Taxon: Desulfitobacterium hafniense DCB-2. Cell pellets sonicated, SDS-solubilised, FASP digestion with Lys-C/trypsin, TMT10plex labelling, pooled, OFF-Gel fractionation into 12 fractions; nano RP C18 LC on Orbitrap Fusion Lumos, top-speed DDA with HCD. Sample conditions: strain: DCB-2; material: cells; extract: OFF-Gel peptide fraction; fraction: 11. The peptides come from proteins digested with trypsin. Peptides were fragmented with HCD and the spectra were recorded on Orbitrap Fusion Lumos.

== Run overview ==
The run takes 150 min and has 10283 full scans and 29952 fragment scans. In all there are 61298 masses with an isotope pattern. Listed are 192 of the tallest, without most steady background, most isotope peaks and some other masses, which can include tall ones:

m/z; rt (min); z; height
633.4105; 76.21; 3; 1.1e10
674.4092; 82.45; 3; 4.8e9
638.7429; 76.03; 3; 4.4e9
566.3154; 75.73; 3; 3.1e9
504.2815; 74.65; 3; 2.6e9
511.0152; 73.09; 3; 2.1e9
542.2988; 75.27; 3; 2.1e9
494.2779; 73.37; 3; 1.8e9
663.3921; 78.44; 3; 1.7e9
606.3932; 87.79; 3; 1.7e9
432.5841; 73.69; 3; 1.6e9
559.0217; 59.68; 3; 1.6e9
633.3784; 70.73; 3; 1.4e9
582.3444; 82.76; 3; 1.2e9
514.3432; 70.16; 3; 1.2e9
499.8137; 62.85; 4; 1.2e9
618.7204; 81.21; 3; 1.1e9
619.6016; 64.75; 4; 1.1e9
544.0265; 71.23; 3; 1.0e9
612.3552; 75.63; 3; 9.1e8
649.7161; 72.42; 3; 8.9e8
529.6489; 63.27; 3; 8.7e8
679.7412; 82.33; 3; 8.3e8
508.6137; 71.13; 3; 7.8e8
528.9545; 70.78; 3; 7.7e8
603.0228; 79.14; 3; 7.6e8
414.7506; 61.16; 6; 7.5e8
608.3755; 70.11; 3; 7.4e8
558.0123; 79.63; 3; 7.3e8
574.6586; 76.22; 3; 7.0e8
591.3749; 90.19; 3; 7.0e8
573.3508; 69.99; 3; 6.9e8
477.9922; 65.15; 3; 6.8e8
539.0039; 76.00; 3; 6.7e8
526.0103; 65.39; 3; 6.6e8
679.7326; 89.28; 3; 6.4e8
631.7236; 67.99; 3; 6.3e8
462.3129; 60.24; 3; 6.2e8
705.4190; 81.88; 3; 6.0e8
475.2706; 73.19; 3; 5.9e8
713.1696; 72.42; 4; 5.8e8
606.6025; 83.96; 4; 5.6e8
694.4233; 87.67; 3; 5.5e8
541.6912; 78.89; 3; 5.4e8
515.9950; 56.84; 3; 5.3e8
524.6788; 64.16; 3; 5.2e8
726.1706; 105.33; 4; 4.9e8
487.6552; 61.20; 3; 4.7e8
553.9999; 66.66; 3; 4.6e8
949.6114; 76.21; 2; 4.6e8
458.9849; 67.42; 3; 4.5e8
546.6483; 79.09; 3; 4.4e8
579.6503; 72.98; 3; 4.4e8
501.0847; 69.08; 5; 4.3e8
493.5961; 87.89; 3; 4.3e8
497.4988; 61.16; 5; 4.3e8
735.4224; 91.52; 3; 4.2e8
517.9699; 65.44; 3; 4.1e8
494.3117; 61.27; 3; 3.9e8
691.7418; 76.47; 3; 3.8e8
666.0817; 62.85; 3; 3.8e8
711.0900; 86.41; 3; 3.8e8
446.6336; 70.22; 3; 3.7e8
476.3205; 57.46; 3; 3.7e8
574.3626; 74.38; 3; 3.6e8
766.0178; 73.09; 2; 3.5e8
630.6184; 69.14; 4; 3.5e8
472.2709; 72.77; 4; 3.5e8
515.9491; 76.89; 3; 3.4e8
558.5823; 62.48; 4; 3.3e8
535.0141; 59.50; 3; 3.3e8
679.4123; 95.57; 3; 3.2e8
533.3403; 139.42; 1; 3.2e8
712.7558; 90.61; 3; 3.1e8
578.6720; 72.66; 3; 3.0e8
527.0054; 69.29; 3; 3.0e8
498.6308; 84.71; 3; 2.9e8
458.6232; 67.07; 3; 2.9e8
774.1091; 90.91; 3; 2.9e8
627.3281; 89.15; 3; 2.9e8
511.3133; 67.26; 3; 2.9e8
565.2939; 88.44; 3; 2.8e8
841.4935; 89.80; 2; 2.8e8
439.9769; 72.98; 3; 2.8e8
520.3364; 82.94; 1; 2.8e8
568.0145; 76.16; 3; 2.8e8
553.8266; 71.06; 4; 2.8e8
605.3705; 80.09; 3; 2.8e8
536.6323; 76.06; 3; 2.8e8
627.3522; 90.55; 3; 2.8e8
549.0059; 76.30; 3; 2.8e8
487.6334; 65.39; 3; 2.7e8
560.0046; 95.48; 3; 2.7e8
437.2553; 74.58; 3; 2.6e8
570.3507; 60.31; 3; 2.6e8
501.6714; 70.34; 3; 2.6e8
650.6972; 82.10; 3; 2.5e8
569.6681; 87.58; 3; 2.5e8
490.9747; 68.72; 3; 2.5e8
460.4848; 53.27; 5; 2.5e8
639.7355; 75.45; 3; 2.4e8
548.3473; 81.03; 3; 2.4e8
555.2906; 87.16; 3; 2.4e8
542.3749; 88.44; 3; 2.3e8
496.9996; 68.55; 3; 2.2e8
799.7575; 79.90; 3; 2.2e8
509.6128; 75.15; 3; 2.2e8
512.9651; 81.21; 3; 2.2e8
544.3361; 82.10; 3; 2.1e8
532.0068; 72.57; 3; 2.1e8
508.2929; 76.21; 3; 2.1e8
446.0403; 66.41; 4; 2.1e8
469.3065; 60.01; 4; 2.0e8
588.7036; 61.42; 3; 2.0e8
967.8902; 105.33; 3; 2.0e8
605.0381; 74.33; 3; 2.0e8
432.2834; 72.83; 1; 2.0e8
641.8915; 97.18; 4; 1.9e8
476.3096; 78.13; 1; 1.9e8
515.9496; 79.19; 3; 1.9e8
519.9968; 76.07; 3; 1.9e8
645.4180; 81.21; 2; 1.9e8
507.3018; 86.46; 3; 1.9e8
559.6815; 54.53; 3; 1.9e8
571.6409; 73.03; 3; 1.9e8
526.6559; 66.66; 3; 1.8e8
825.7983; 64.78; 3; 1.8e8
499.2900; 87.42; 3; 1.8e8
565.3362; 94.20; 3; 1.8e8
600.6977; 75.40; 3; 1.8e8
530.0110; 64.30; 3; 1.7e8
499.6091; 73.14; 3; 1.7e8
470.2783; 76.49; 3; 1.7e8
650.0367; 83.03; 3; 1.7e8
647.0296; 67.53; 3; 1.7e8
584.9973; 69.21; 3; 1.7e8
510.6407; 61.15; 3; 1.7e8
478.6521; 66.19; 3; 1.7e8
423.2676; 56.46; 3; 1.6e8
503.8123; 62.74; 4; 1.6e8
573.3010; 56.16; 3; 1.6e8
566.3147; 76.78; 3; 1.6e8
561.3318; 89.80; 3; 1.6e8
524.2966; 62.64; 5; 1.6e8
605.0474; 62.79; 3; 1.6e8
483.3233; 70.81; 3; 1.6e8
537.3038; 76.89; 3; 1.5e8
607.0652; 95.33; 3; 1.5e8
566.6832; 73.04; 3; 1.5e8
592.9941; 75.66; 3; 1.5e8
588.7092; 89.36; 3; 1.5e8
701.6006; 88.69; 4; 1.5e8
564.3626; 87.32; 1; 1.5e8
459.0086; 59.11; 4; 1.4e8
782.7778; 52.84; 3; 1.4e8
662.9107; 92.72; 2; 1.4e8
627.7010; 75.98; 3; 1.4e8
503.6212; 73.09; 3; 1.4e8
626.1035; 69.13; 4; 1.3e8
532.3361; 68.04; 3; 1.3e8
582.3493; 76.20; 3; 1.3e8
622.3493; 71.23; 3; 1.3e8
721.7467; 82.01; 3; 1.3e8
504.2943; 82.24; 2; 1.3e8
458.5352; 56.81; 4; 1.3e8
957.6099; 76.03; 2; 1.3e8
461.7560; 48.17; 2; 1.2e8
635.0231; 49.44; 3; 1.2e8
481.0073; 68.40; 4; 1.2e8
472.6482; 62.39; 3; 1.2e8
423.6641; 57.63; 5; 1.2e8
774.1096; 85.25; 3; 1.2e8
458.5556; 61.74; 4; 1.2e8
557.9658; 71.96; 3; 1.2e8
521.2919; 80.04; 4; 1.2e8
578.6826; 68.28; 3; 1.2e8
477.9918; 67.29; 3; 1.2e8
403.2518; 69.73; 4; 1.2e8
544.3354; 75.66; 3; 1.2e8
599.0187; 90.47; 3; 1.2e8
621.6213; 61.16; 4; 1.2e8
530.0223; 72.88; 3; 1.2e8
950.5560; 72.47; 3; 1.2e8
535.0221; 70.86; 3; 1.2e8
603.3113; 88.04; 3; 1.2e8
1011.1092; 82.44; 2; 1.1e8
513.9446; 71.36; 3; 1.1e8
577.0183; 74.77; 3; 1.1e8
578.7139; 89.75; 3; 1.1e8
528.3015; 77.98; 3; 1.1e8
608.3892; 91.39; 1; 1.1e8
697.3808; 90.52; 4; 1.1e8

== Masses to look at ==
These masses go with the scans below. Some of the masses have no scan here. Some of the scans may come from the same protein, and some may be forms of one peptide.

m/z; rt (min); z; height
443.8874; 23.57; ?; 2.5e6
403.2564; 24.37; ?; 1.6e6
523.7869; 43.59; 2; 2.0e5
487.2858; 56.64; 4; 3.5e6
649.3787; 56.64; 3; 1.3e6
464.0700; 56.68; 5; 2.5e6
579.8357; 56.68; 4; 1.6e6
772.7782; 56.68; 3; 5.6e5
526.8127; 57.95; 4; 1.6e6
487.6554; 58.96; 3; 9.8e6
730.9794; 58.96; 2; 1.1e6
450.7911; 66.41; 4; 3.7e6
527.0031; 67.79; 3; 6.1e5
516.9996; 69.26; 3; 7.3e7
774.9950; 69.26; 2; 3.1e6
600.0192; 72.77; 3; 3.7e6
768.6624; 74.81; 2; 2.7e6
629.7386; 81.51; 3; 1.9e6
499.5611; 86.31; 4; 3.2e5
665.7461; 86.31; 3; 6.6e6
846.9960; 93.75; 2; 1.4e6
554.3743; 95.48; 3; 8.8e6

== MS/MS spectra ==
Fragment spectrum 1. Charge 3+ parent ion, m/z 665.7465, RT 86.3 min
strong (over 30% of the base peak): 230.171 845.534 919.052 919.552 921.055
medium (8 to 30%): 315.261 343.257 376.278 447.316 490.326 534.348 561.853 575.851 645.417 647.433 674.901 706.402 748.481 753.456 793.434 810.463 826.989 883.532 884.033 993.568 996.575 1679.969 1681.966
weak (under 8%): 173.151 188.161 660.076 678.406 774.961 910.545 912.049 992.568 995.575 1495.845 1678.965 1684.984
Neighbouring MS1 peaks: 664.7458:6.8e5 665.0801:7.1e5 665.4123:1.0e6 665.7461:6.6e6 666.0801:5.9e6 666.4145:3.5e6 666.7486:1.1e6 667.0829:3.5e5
Marked peaks: 376.278 [y1 +K[+229.1629]] | 447.316 [y2 +A] | 534.348 [y3 +S] | 647.433 [y4 +L] | 748.481 [y5 +T] | 845.534 [y6 +P] | 645.417 [y8^2+ +SK[+229.1629]] | 753.456 [y10^2+ +SE] | 826.989 [y11^2+ +F] | 343.257 [b1 +[+229.1629]-L] | 490.326 [b2 +F] | 706.402 [b4 +SE] | 793.434 [b5 +S] | 575.851 [b6^2+ +K[+229.1629]] | 674.901 [b8^2+ +PT] | 774.961 [b10^2+ +LS] | 315.261 [a1] | 678.406 [a4] | 660.076 [precursor-17^3+] | 230.171 [intact tag]
Sequences that fit:
  [+229.1629]-LFSESK[+229.1629]PTLSAK[+229.1629], 0.99
Source protein: Formamidopyrimidine-DNA glycosylase (Dhaf_0761, B8FW39)

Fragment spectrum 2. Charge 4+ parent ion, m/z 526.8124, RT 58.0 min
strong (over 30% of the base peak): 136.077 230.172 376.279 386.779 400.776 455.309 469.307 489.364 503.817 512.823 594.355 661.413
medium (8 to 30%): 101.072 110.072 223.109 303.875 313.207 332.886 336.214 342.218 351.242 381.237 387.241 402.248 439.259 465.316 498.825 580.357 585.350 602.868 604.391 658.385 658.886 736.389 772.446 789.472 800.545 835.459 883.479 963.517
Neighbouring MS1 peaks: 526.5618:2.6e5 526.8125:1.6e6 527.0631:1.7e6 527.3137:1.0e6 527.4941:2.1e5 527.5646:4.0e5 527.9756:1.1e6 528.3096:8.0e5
Marked peaks: 376.279 [y1 +K[+229.1629]] | 489.364 [y2 +L] | 604.391 [y3 +D] | 661.413 [y4 +G] | 789.472 [y5 +Q] | 351.242 [b2^2+ +[+229.1629]-K[+229.1629]N] | 800.545 [b3 +V] | 400.776 [b3^2+] | 469.307 [b4^2+ +H] | 313.207 [b4^3+] | 512.823 [b5^2+ +S] | 342.218 [b5^3+] | 594.355 [b6^2+ +Y] | 658.385 [b7^2+ +Q] | 439.259 [b7^3+] | 772.446 [y5-17] | 503.817 [b5-18^2+] | 585.350 [b6-18^2+] | 101.072 [immonium Q] | 110.072 [immonium H] | 136.077 [immonium Y] | 230.172 [intact tag] | 658.886 [b7^2+ M+1]
Sequences that fit:
  [+229.1629]-K[+229.1629]NVHSYQQGDLK[+229.1629], 0.99
Source protein: Radical SAM domain protein (Dhaf_4919, B8G0H7)

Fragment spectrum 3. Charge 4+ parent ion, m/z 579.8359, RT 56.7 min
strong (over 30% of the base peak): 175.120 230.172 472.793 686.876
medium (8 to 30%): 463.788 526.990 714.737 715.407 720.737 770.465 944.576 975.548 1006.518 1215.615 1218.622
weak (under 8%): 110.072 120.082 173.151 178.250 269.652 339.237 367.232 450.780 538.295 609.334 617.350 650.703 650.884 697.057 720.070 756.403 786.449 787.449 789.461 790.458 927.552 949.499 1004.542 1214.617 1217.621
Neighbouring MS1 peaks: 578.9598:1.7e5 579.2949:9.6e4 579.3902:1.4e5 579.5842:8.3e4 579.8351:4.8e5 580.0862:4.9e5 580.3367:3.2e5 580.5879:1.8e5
Marked peaks: 175.120 [y1 +R] | 944.576 [y6] | 472.793 [y6^2+] | 975.548 [y15^2+] | 650.703 [y15^3+] | 367.232 [b1 +[+229.1629]-H] | 538.295 [b4 +GGG] | 269.652 [b4^2+] | 609.334 [b5 +A] | 756.403 [b6 +F] | 686.876 [b10^2+] | 714.737 [b15^3+] | 927.552 [y6-17] | 463.788 [y6-18^2+] | 339.237 [a1] | 617.350 [int. SGK[+229.1629]D] | 770.465 [int. PTK[+229.1629]VD] | 110.072 [immonium H] | 120.082 [immonium F] | 230.172 [intact tag]
Sequences that fit:
  [+229.1629]-HGGGAFSGK[+229.1629]DPTK[+229.1629]VDR, 0.90
Source protein: S-adenosylmethionine synthase (metK, B8FSB9)

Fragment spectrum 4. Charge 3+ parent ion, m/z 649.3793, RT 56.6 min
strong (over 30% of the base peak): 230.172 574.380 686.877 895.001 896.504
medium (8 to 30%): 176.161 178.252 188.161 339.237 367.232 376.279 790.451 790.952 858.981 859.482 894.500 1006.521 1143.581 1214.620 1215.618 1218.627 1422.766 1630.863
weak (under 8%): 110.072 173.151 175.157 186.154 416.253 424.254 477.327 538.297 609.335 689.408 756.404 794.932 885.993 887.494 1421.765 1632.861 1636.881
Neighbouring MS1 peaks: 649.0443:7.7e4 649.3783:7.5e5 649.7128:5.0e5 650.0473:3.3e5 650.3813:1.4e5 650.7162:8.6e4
Against scan 3, the neutral mass is about 370.20 Da lighter. Shared peaks include that scan's b1, b4, b5, b6 and b10^2+. Shifted by that mass, divided by the ion's charge: that scan's y6 to 574.380 (y3 here), y15^2+ to 790.451 (y12^2+ here).
Marked peaks: 376.279 [y1 +K[+229.1629]] | 477.327 [y2 +T] | 574.380 [y3 +P] | 689.408 [y4 +D] | 790.451 [y12^2+] | 367.232 [b1 +[+229.1629]-H] | 424.254 [b2 +G] | 538.297 [b4 +GG] | 609.335 [b5 +A] | 756.404 [b6 +F] | 686.877 [b10^2+] | 339.237 [a1] | 110.072 [immonium H] | 230.172 [intact tag] | 790.952 [y12^2+ M+1]
Sequences that fit:
  [+229.1629]-HGGGAFSGK[+229.1629]DPTK[+229.1629], 0.99
Source protein: S-adenosylmethionine synthase (metK, B8FSB9)

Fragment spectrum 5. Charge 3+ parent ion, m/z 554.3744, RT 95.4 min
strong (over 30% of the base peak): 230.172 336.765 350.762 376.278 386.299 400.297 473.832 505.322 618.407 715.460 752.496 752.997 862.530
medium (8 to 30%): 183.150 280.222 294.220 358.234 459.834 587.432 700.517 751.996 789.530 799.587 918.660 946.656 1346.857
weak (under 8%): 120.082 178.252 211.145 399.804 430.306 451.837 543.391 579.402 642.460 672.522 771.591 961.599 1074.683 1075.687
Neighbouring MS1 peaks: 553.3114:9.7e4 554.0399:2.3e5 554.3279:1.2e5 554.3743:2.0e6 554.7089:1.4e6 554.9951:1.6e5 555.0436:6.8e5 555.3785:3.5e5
Marked peaks: 376.278 [y1 +K[+229.1629]] | 505.322 [y2 +E] | 618.407 [y3 +L] | 715.460 [y4 +P] | 358.234 [y4^2+] | 862.530 [y5 +F] | 961.599 [y6 +V] | 1074.683 [y7 +L] | 587.432 [b1 +[+229.1629]-K[+229.1629]] | 294.220 [b1^2+] | 700.517 [b2 +L] | 350.762 [b2^2+] | 799.587 [b3 +V] | 400.297 [b3^2+] | 946.656 [b4 +F] | 473.832 [b4^2+] | 672.522 [a2] | 771.591 [a3] | 918.660 [a4] | 183.150 [int. PL-28] | 211.145 [int. PL] | 120.082 [immonium F] | 230.172 [intact tag] | 1075.687 [y7 M+1]
Sequences that fit:
  [+229.1629]-K[+229.1629]LVFPLEK[+229.1629], 0.99
Source protein: ATP phosphoribosyltransferase (hisG, B8FP18)

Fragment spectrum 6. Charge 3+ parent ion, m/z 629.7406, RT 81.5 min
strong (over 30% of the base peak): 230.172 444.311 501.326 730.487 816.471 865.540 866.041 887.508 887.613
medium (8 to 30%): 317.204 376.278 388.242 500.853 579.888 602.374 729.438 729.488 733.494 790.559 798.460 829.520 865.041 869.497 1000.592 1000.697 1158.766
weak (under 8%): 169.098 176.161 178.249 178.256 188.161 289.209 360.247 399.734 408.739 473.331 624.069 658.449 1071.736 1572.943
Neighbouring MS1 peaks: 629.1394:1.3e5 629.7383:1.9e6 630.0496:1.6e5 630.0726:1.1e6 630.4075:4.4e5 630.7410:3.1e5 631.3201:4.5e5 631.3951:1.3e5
Marked peaks: 376.278 [y1 +K[+229.1629]] | 790.559 [y3 +K[+229.1629]G] | 887.613 [y4 +P] | 444.311 [y4^2+] | 1000.697 [y5 +L] | 500.853 [y5^2+] | 1071.736 [y6 +A] | 816.471 [b7] | 408.739 [b7^2+] | 887.508 [b8 +A] | 1000.592 [b9 +L] | 798.460 [b7-18] | 399.734 [b7-18^2+] | 869.497 [b8-18] | 624.069 [precursor-17^3+] | 230.172 [intact tag]
Sequences that fit:
  ARNFLTIALPK[+229.1629]GK[+229.1629], 0.85
Source protein: ATP phosphoribosyltransferase (hisG, B8FP18)

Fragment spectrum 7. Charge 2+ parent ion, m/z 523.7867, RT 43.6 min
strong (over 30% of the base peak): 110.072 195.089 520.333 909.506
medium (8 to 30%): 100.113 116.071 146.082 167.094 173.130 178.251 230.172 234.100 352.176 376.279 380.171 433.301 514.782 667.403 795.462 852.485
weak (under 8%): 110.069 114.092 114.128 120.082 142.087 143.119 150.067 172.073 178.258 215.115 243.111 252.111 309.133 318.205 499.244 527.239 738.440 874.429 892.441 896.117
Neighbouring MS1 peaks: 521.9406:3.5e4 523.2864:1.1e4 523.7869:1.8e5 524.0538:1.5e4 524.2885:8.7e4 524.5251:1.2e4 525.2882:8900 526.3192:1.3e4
Marked peaks: 376.279 [y1 +K[+229.1629]] | 433.301 [y2 +G] | 520.333 [y3 +S] | 667.403 [y4 +F] | 738.440 [y5 +A] | 795.462 [y6 +G] | 852.485 [y7 +G] | 909.506 [y8 +G] | 195.089 [b2 +HG] | 252.111 [b3 +G] | 309.133 [b4 +G] | 380.171 [b5 +A] | 527.239 [b6 +F] | 234.100 [b3-18] | 167.094 [a2] | 352.176 [a5] | 499.244 [a6] | 514.782 [precursor-18^2+] | 172.073 [int. GGG] | 243.111 [int. GGGA] | 110.072 [immonium H] | 120.082 [immonium F] | 230.172 [intact tag]
Sequences that fit:
  HGGGAFSGK[+229.1629], 0.99
Source protein: S-adenosylmethionine synthase (metK, B8FSB9)

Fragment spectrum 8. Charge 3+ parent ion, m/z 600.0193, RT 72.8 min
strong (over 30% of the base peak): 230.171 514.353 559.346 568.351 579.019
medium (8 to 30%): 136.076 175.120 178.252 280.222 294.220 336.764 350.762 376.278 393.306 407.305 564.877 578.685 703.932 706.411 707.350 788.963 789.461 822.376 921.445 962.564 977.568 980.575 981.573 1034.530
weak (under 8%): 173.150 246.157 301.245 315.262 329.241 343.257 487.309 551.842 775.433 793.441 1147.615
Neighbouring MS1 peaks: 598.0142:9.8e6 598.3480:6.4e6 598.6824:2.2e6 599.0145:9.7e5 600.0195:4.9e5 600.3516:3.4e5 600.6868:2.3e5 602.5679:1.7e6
Marked peaks: 175.120 [y1 +R] | 246.157 [y2 +A] | 294.220 [b1^2+ +[+229.1629]-K[+229.1629]] | 350.762 [b2^2+ +I] | 407.305 [b3^2+ +I] | 514.353 [b5^2+ +VD] | 564.877 [b6^2+ +T] | 707.350 [y7-64] | 822.376 [y8-64] | 921.445 [y9-64] | 1034.530 [y10-64] | 1147.615 [y11-64] | 578.685 [precursor-64^3+] | 136.076 [immonium Y] | 230.171 [intact tag]
Sequences that fit:
  [+229.1629]-K[+229.1629]IIVDTYGGM[+15.9949]AR, 0.99
Source protein: S-adenosylmethionine synthase (metK, B8FSB9)

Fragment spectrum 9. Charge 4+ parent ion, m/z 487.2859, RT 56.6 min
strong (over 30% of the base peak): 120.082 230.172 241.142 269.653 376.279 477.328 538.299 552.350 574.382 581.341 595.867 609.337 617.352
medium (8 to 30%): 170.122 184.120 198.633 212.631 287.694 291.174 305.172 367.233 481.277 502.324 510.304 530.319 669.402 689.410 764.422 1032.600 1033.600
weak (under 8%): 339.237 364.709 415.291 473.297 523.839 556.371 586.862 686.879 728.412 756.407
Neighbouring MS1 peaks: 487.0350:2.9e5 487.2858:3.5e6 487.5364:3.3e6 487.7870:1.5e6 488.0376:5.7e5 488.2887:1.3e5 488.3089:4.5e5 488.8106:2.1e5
Same neutral mass as scan 4, at another charge and at about the same time. Recurring here: scan 4's b4, b5, b6, b10^2+, y1, y2, y3 and y4.
Marked peaks: 376.279 [y1 +K[+229.1629]] | 477.328 [y2 +T] | 574.382 [y3 +P] | 287.694 [y3^2+] | 689.410 [y4 +D] | 523.839 [y5^2+ +K[+229.1629]] | 552.350 [y6^2+ +G] | 595.867 [y7^2+ +S] | 669.402 [y8^2+ +F] | 367.233 [b1 +[+229.1629]-H] | 184.120 [b1^2+] | 212.631 [b2^2+ +G] | 481.277 [b3 +G] | 241.142 [b3^2+] | 538.299 [b4 +G] | 269.653 [b4^2+] | 609.337 [b5 +A] | 305.172 [b5^2+] | 756.407 [b6 +F] | 686.879 [b10^2+] | 556.371 [y3-18] | 586.862 [y7-18^2+] | 339.237 [a1] | 510.304 [a4] | 581.341 [a5] | 728.412 [a6] | 415.291 [int. GK[+229.1629]] | 473.297 [int. K[+229.1629]D] | 502.324 [int. SGK[+229.1629]] | 530.319 [int. GK[+229.1629]D] | 617.352 [int. SGK[+229.1629]D] | 120.082 [immonium F] | 230.172 [intact tag]
Sequences that fit:
  [+229.1629]-HGGGAFSGK[+229.1629]DPTK[+229.1629], 0.99
Source protein: S-adenosylmethionine synthase (metK, B8FSB9)

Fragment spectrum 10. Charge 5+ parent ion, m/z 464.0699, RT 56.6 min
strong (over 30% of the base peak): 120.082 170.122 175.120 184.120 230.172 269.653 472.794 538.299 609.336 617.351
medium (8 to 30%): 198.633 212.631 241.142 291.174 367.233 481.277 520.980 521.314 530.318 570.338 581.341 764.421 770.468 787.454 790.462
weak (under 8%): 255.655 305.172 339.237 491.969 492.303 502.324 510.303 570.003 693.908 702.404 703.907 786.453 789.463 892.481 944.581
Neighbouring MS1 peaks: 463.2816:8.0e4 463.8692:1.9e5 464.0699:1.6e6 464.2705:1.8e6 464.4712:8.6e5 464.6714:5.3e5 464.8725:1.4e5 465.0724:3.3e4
Same neutral mass as scan 3, in a different charge state and at about the same time. The peaks in common include scan 3's b1, b4, b4^2+, b5, y1, y6 and y6^2+.
Marked peaks: 175.120 [y1 +R] | 944.581 [y6] | 472.794 [y6^2+] | 491.969 [y9^3+ +GK[+229.1629]D] | 520.980 [y10^3+ +S] | 570.003 [y11^3+ +F] | 367.233 [b1 +[+229.1629]-H] | 184.120 [b1^2+] | 212.631 [b2^2+ +G] | 481.277 [b3 +G] | 241.142 [b3^2+] | 538.299 [b4 +G] | 269.653 [b4^2+] | 609.336 [b5 +A] | 305.172 [b5^2+] | 339.237 [a1] | 510.303 [a4] | 581.341 [a5] | 502.324 [int. SGK[+229.1629]] | 530.318 [int. GK[+229.1629]D] | 617.351 [int. SGK[+229.1629]D] | 770.468 [int. PTK[+229.1629]VD] | 120.082 [immonium F] | 230.172 [intact tag] | 492.303 [y9^3+ M+1] | 521.314 [y10^3+ M+1] | 570.338 [y11^3+ M+1]
Sequences that fit:
  [+229.1629]-HGGGAFSGK[+229.1629]DPTK[+229.1629]VDR, 0.99
Source protein: S-adenosylmethionine synthase (metK, B8FSB9)

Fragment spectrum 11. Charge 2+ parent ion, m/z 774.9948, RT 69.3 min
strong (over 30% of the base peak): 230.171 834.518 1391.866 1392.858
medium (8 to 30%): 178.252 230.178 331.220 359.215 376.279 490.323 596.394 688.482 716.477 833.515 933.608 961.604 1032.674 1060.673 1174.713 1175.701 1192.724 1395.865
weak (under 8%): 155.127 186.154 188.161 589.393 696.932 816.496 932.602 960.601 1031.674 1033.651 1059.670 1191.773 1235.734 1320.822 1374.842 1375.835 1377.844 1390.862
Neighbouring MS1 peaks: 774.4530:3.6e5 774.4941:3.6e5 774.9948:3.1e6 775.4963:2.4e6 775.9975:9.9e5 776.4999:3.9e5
Marked peaks: 376.279 [y1 +K[+229.1629]] | 490.323 [y2 +N] | 589.393 [y3 +V] | 833.515 [y5 +PF] | 359.215 [b1 +[+229.1629]-E] | 716.477 [b2 +K[+229.1629]] | 960.601 [b4 +PF] | 1059.670 [b5 +V] | 816.496 [y5-17] | 331.220 [a1] | 688.482 [a2] | 932.602 [a4] | 1031.674 [a5] | 230.171 [intact tag]
Sequences that fit:
  [+229.1629]-EK[+229.1629]PFVNK[+229.1629], 0.98
Source protein: 4Fe-4S ferredoxin, iron-sulphur binding, conserved site (Dhaf_3777, B8FRN3)

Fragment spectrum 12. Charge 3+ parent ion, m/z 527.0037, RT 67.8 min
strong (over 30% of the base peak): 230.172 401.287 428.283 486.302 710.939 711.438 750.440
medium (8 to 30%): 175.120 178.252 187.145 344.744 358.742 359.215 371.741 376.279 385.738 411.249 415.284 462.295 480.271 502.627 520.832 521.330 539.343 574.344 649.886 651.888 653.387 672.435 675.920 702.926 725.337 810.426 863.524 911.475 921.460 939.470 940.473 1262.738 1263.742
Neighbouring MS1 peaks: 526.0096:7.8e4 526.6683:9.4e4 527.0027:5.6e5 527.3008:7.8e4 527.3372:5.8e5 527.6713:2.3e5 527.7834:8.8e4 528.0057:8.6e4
Marked peaks: 376.279 [y1 +K[+229.1629]] | 539.343 [y2 +Y] | 653.387 [y3 +N] | 750.440 [y4 +P] | 863.524 [y5 +L] | 359.215 [b1 +[+229.1629]-E] | 358.742 [b2^2+ +K[+229.1629]] | 415.284 [b3^2+ +L] | 520.832 [b5^2+ +PN] | 521.330 [precursor-17^3+] | 230.172 [intact tag]
Sequences that fit:
  [+229.1629]-EK[+229.1629]LPNYK[+229.1629], 0.99
Source protein: Protein DltD (Dhaf_0168, B8FZF3)

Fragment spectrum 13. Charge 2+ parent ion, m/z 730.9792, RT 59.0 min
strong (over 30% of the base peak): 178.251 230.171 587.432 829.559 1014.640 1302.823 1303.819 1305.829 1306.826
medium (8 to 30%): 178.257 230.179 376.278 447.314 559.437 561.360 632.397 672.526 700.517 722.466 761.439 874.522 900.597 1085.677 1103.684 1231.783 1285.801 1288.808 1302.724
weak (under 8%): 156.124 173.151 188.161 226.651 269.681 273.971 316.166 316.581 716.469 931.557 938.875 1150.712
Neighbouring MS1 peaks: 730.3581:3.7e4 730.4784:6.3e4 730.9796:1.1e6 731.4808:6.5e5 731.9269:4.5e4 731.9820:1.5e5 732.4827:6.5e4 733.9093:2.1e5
Marked peaks: 376.278 [y1 +K[+229.1629]] | 447.314 [y2 +A] | 561.360 [y3 +N] | 632.397 [y4 +A] | 761.439 [y5 +E] | 874.522 [y6 +L] | 587.432 [b1 +[+229.1629]-K[+229.1629]] | 700.517 [b2 +L] | 829.559 [b3 +E] | 900.597 [b4 +A] | 1014.640 [b5 +N] | 1085.677 [b6 +A] | 559.437 [a1] | 672.526 [a2] | 722.466 [precursor-17^2+] | 230.171 [intact tag]
Sequences that fit:
  [+229.1629]-K[+229.1629]LEANAK[+229.1629], 0.99
Source protein: Redox-active disulfide protein 2 (Dhaf_1221, B8G163)

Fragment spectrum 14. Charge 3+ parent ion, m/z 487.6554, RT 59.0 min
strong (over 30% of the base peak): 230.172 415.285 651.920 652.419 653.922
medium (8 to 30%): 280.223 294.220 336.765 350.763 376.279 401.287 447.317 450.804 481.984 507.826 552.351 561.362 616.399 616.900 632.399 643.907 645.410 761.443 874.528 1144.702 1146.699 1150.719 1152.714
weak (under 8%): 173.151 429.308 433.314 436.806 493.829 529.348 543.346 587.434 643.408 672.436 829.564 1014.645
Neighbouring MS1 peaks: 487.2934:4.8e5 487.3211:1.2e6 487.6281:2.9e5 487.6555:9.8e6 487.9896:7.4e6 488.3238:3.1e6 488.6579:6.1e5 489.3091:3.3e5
The same neutral mass as scan 13, in a different charge state and at about the same time. Shared peaks include scan 13's b3, b5, y1, y2, y3, y4, y5 and y6.
Marked peaks: 376.279 [y1 +K[+229.1629]] | 447.317 [y2 +A] | 561.362 [y3 +N] | 632.399 [y4 +A] | 761.443 [y5 +E] | 874.528 [y6 +L] | 587.434 [b1 +[+229.1629]-K[+229.1629]] | 294.220 [b1^2+] | 350.763 [b2^2+ +L] | 829.564 [b3 +E] | 415.285 [b3^2+] | 450.804 [b4^2+ +A] | 1014.645 [b5 +N] | 507.826 [b5^2+] | 543.346 [b6^2+ +A] | 429.308 [y2-18] | 481.984 [precursor-17^3+] | 230.172 [intact tag]
Sequences that fit:
  [+229.1629]-K[+229.1629]LEANAK[+229.1629], 0.99
Source protein: Redox-active disulfide protein 2 (Dhaf_1221, B8G163)

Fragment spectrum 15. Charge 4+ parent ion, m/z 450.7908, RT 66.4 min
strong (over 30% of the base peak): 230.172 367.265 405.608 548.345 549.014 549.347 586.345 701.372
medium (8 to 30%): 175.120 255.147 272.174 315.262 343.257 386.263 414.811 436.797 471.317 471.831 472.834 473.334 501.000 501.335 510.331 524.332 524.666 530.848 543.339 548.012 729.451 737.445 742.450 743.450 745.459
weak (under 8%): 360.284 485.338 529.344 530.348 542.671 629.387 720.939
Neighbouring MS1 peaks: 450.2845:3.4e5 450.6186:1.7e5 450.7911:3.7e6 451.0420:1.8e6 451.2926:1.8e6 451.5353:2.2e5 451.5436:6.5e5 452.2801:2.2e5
Marked peaks: 175.120 [y1 +R] | 272.174 [y2 +P] | 367.265 [y5^3+ +IK[+229.1629]K[+229.1629]] | 405.608 [y6^3+ +D] | 729.451 [y8^2+ +QD] | 343.257 [b1 +[+229.1629]-L] | 471.317 [b2 +Q] | 586.345 [b3 +D] | 701.372 [b4 +D] | 510.331 [b7^3+ +IK[+229.1629]K[+229.1629]] | 255.147 [y2-17] | 485.338 [y4-17^2+] | 720.939 [y8-17^2+] | 315.262 [a1] | 230.172 [intact tag]
Sequences that fit:
  [+229.1629]-LQDDIK[+229.1629]K[+229.1629]PR, 0.98
Source protein: Stage 0 sporulation protein A homolog (Dhaf_3481, B8FQ38)

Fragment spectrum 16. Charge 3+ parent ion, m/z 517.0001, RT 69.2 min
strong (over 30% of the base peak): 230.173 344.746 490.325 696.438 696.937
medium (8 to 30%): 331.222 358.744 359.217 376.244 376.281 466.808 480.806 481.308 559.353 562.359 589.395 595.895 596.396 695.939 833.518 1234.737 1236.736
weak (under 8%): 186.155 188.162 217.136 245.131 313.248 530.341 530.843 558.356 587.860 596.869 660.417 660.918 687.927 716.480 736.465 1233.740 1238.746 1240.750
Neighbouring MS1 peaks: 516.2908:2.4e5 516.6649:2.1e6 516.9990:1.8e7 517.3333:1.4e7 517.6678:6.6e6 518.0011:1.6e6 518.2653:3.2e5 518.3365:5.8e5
Same neutral mass as scan 11, in a different charge state and at about the same time. Shared peaks include that scan's b1, b2, y1, y2, y3 and y5.
Marked peaks: 376.281 [y1 +K[+229.1629]] | 490.325 [y2 +N] | 589.395 [y3 +V] | 736.465 [y4 +F] | 833.518 [y5 +P] | 595.895 [y6^2+ +K[+229.1629]] | 359.217 [b1 +[+229.1629]-E] | 716.480 [b2 +K[+229.1629]] | 358.744 [b2^2+] | 480.806 [b4^2+ +PF] | 530.341 [b5^2+ +V] | 331.222 [a1] | 230.173 [intact tag] | 481.308 [b4^2+ M+1] | 530.843 [b5^2+ M+1] | 596.396 [y6^2+ M+1]
Sequences that fit:
  [+229.1629]-EK[+229.1629]PFVNK[+229.1629], 0.99
Source protein: 4Fe-4S ferredoxin, iron-sulphur binding, conserved site (Dhaf_3777, B8FRN3)

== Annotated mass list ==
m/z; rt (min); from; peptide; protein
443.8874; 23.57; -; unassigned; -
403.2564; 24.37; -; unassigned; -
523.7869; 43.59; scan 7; HGGGAFSGK[+229.1629]; metK
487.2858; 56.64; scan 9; [+229.1629]-HGGGAFSGK[+229.1629]DPTK[+229.1629]; metK
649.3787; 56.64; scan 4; [+229.1629]-HGGGAFSGK[+229.1629]DPTK[+229.1629]; metK
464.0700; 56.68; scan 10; [+229.1629]-HGGGAFSGK[+229.1629]DPTK[+229.1629]VDR; metK
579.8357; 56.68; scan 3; [+229.1629]-HGGGAFSGK[+229.1629]DPTK[+229.1629]VDR; metK
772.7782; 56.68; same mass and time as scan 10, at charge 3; [+229.1629]-HGGGAFSGK[+229.1629]DPTK[+229.1629]VDR; metK
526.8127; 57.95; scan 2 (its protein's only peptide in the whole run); [+229.1629]-K[+229.1629]NVHSYQQGDLK[+229.1629]; Radical SAM domain protein (B8G0H7) (rests on one peptide)
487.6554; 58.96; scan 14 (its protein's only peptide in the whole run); [+229.1629]-K[+229.1629]LEANAK[+229.1629]; Redox-active disulfide protein 2 (B8G163) (rests on one peptide)
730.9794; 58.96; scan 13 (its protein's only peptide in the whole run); [+229.1629]-K[+229.1629]LEANAK[+229.1629]; Redox-active disulfide protein 2 (B8G163) (rests on one peptide)
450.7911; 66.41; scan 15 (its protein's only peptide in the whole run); [+229.1629]-LQDDIK[+229.1629]K[+229.1629]PR; Stage 0 sporulation protein A homolog (B8FQ38) (rests on one peptide)
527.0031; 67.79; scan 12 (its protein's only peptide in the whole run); [+229.1629]-EK[+229.1629]LPNYK[+229.1629]; Protein DltD (B8FZF3) (rests on one peptide)
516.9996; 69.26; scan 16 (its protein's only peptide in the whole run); [+229.1629]-EK[+229.1629]PFVNK[+229.1629]; 4Fe-4S ferredoxin, iron-sulphur binding, conserved site (B8FRN3) (rests on one peptide)
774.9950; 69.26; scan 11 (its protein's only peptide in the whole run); [+229.1629]-EK[+229.1629]PFVNK[+229.1629]; 4Fe-4S ferredoxin, iron-sulphur binding, conserved site (B8FRN3) (rests on one peptide)
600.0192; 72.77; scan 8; [+229.1629]-K[+229.1629]IIVDTYGGM[+15.9949]AR; metK
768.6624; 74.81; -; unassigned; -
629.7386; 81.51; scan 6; ARNFLTIALPK[+229.1629]GK[+229.1629]; hisG
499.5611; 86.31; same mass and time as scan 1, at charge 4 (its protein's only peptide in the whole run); [+229.1629]-LFSESK[+229.1629]PTLSAK[+229.1629]; Formamidopyrimidine-DNA glycosylase (B8FW39) (rests on one peptide)
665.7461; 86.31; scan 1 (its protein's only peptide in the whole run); [+229.1629]-LFSESK[+229.1629]PTLSAK[+229.1629]; Formamidopyrimidine-DNA glycosylase (B8FW39) (rests on one peptide)
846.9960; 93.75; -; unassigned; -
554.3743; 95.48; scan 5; [+229.1629]-K[+229.1629]LVFPLEK[+229.1629]; hisG

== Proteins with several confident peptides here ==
- Scans 3, 4, 7, 8, 9 and 10: 4 peptides of S-adenosylmethionine synthase (metK, B8FSB9). These scans cover residues 257-284 of its 396 residues.
- Scans 5 and 6: 2 peptides of ATP phosphoribosyltransferase (hisG, B8FP18). These scans cover residues 2-14 and 39-46 of its 223 residues.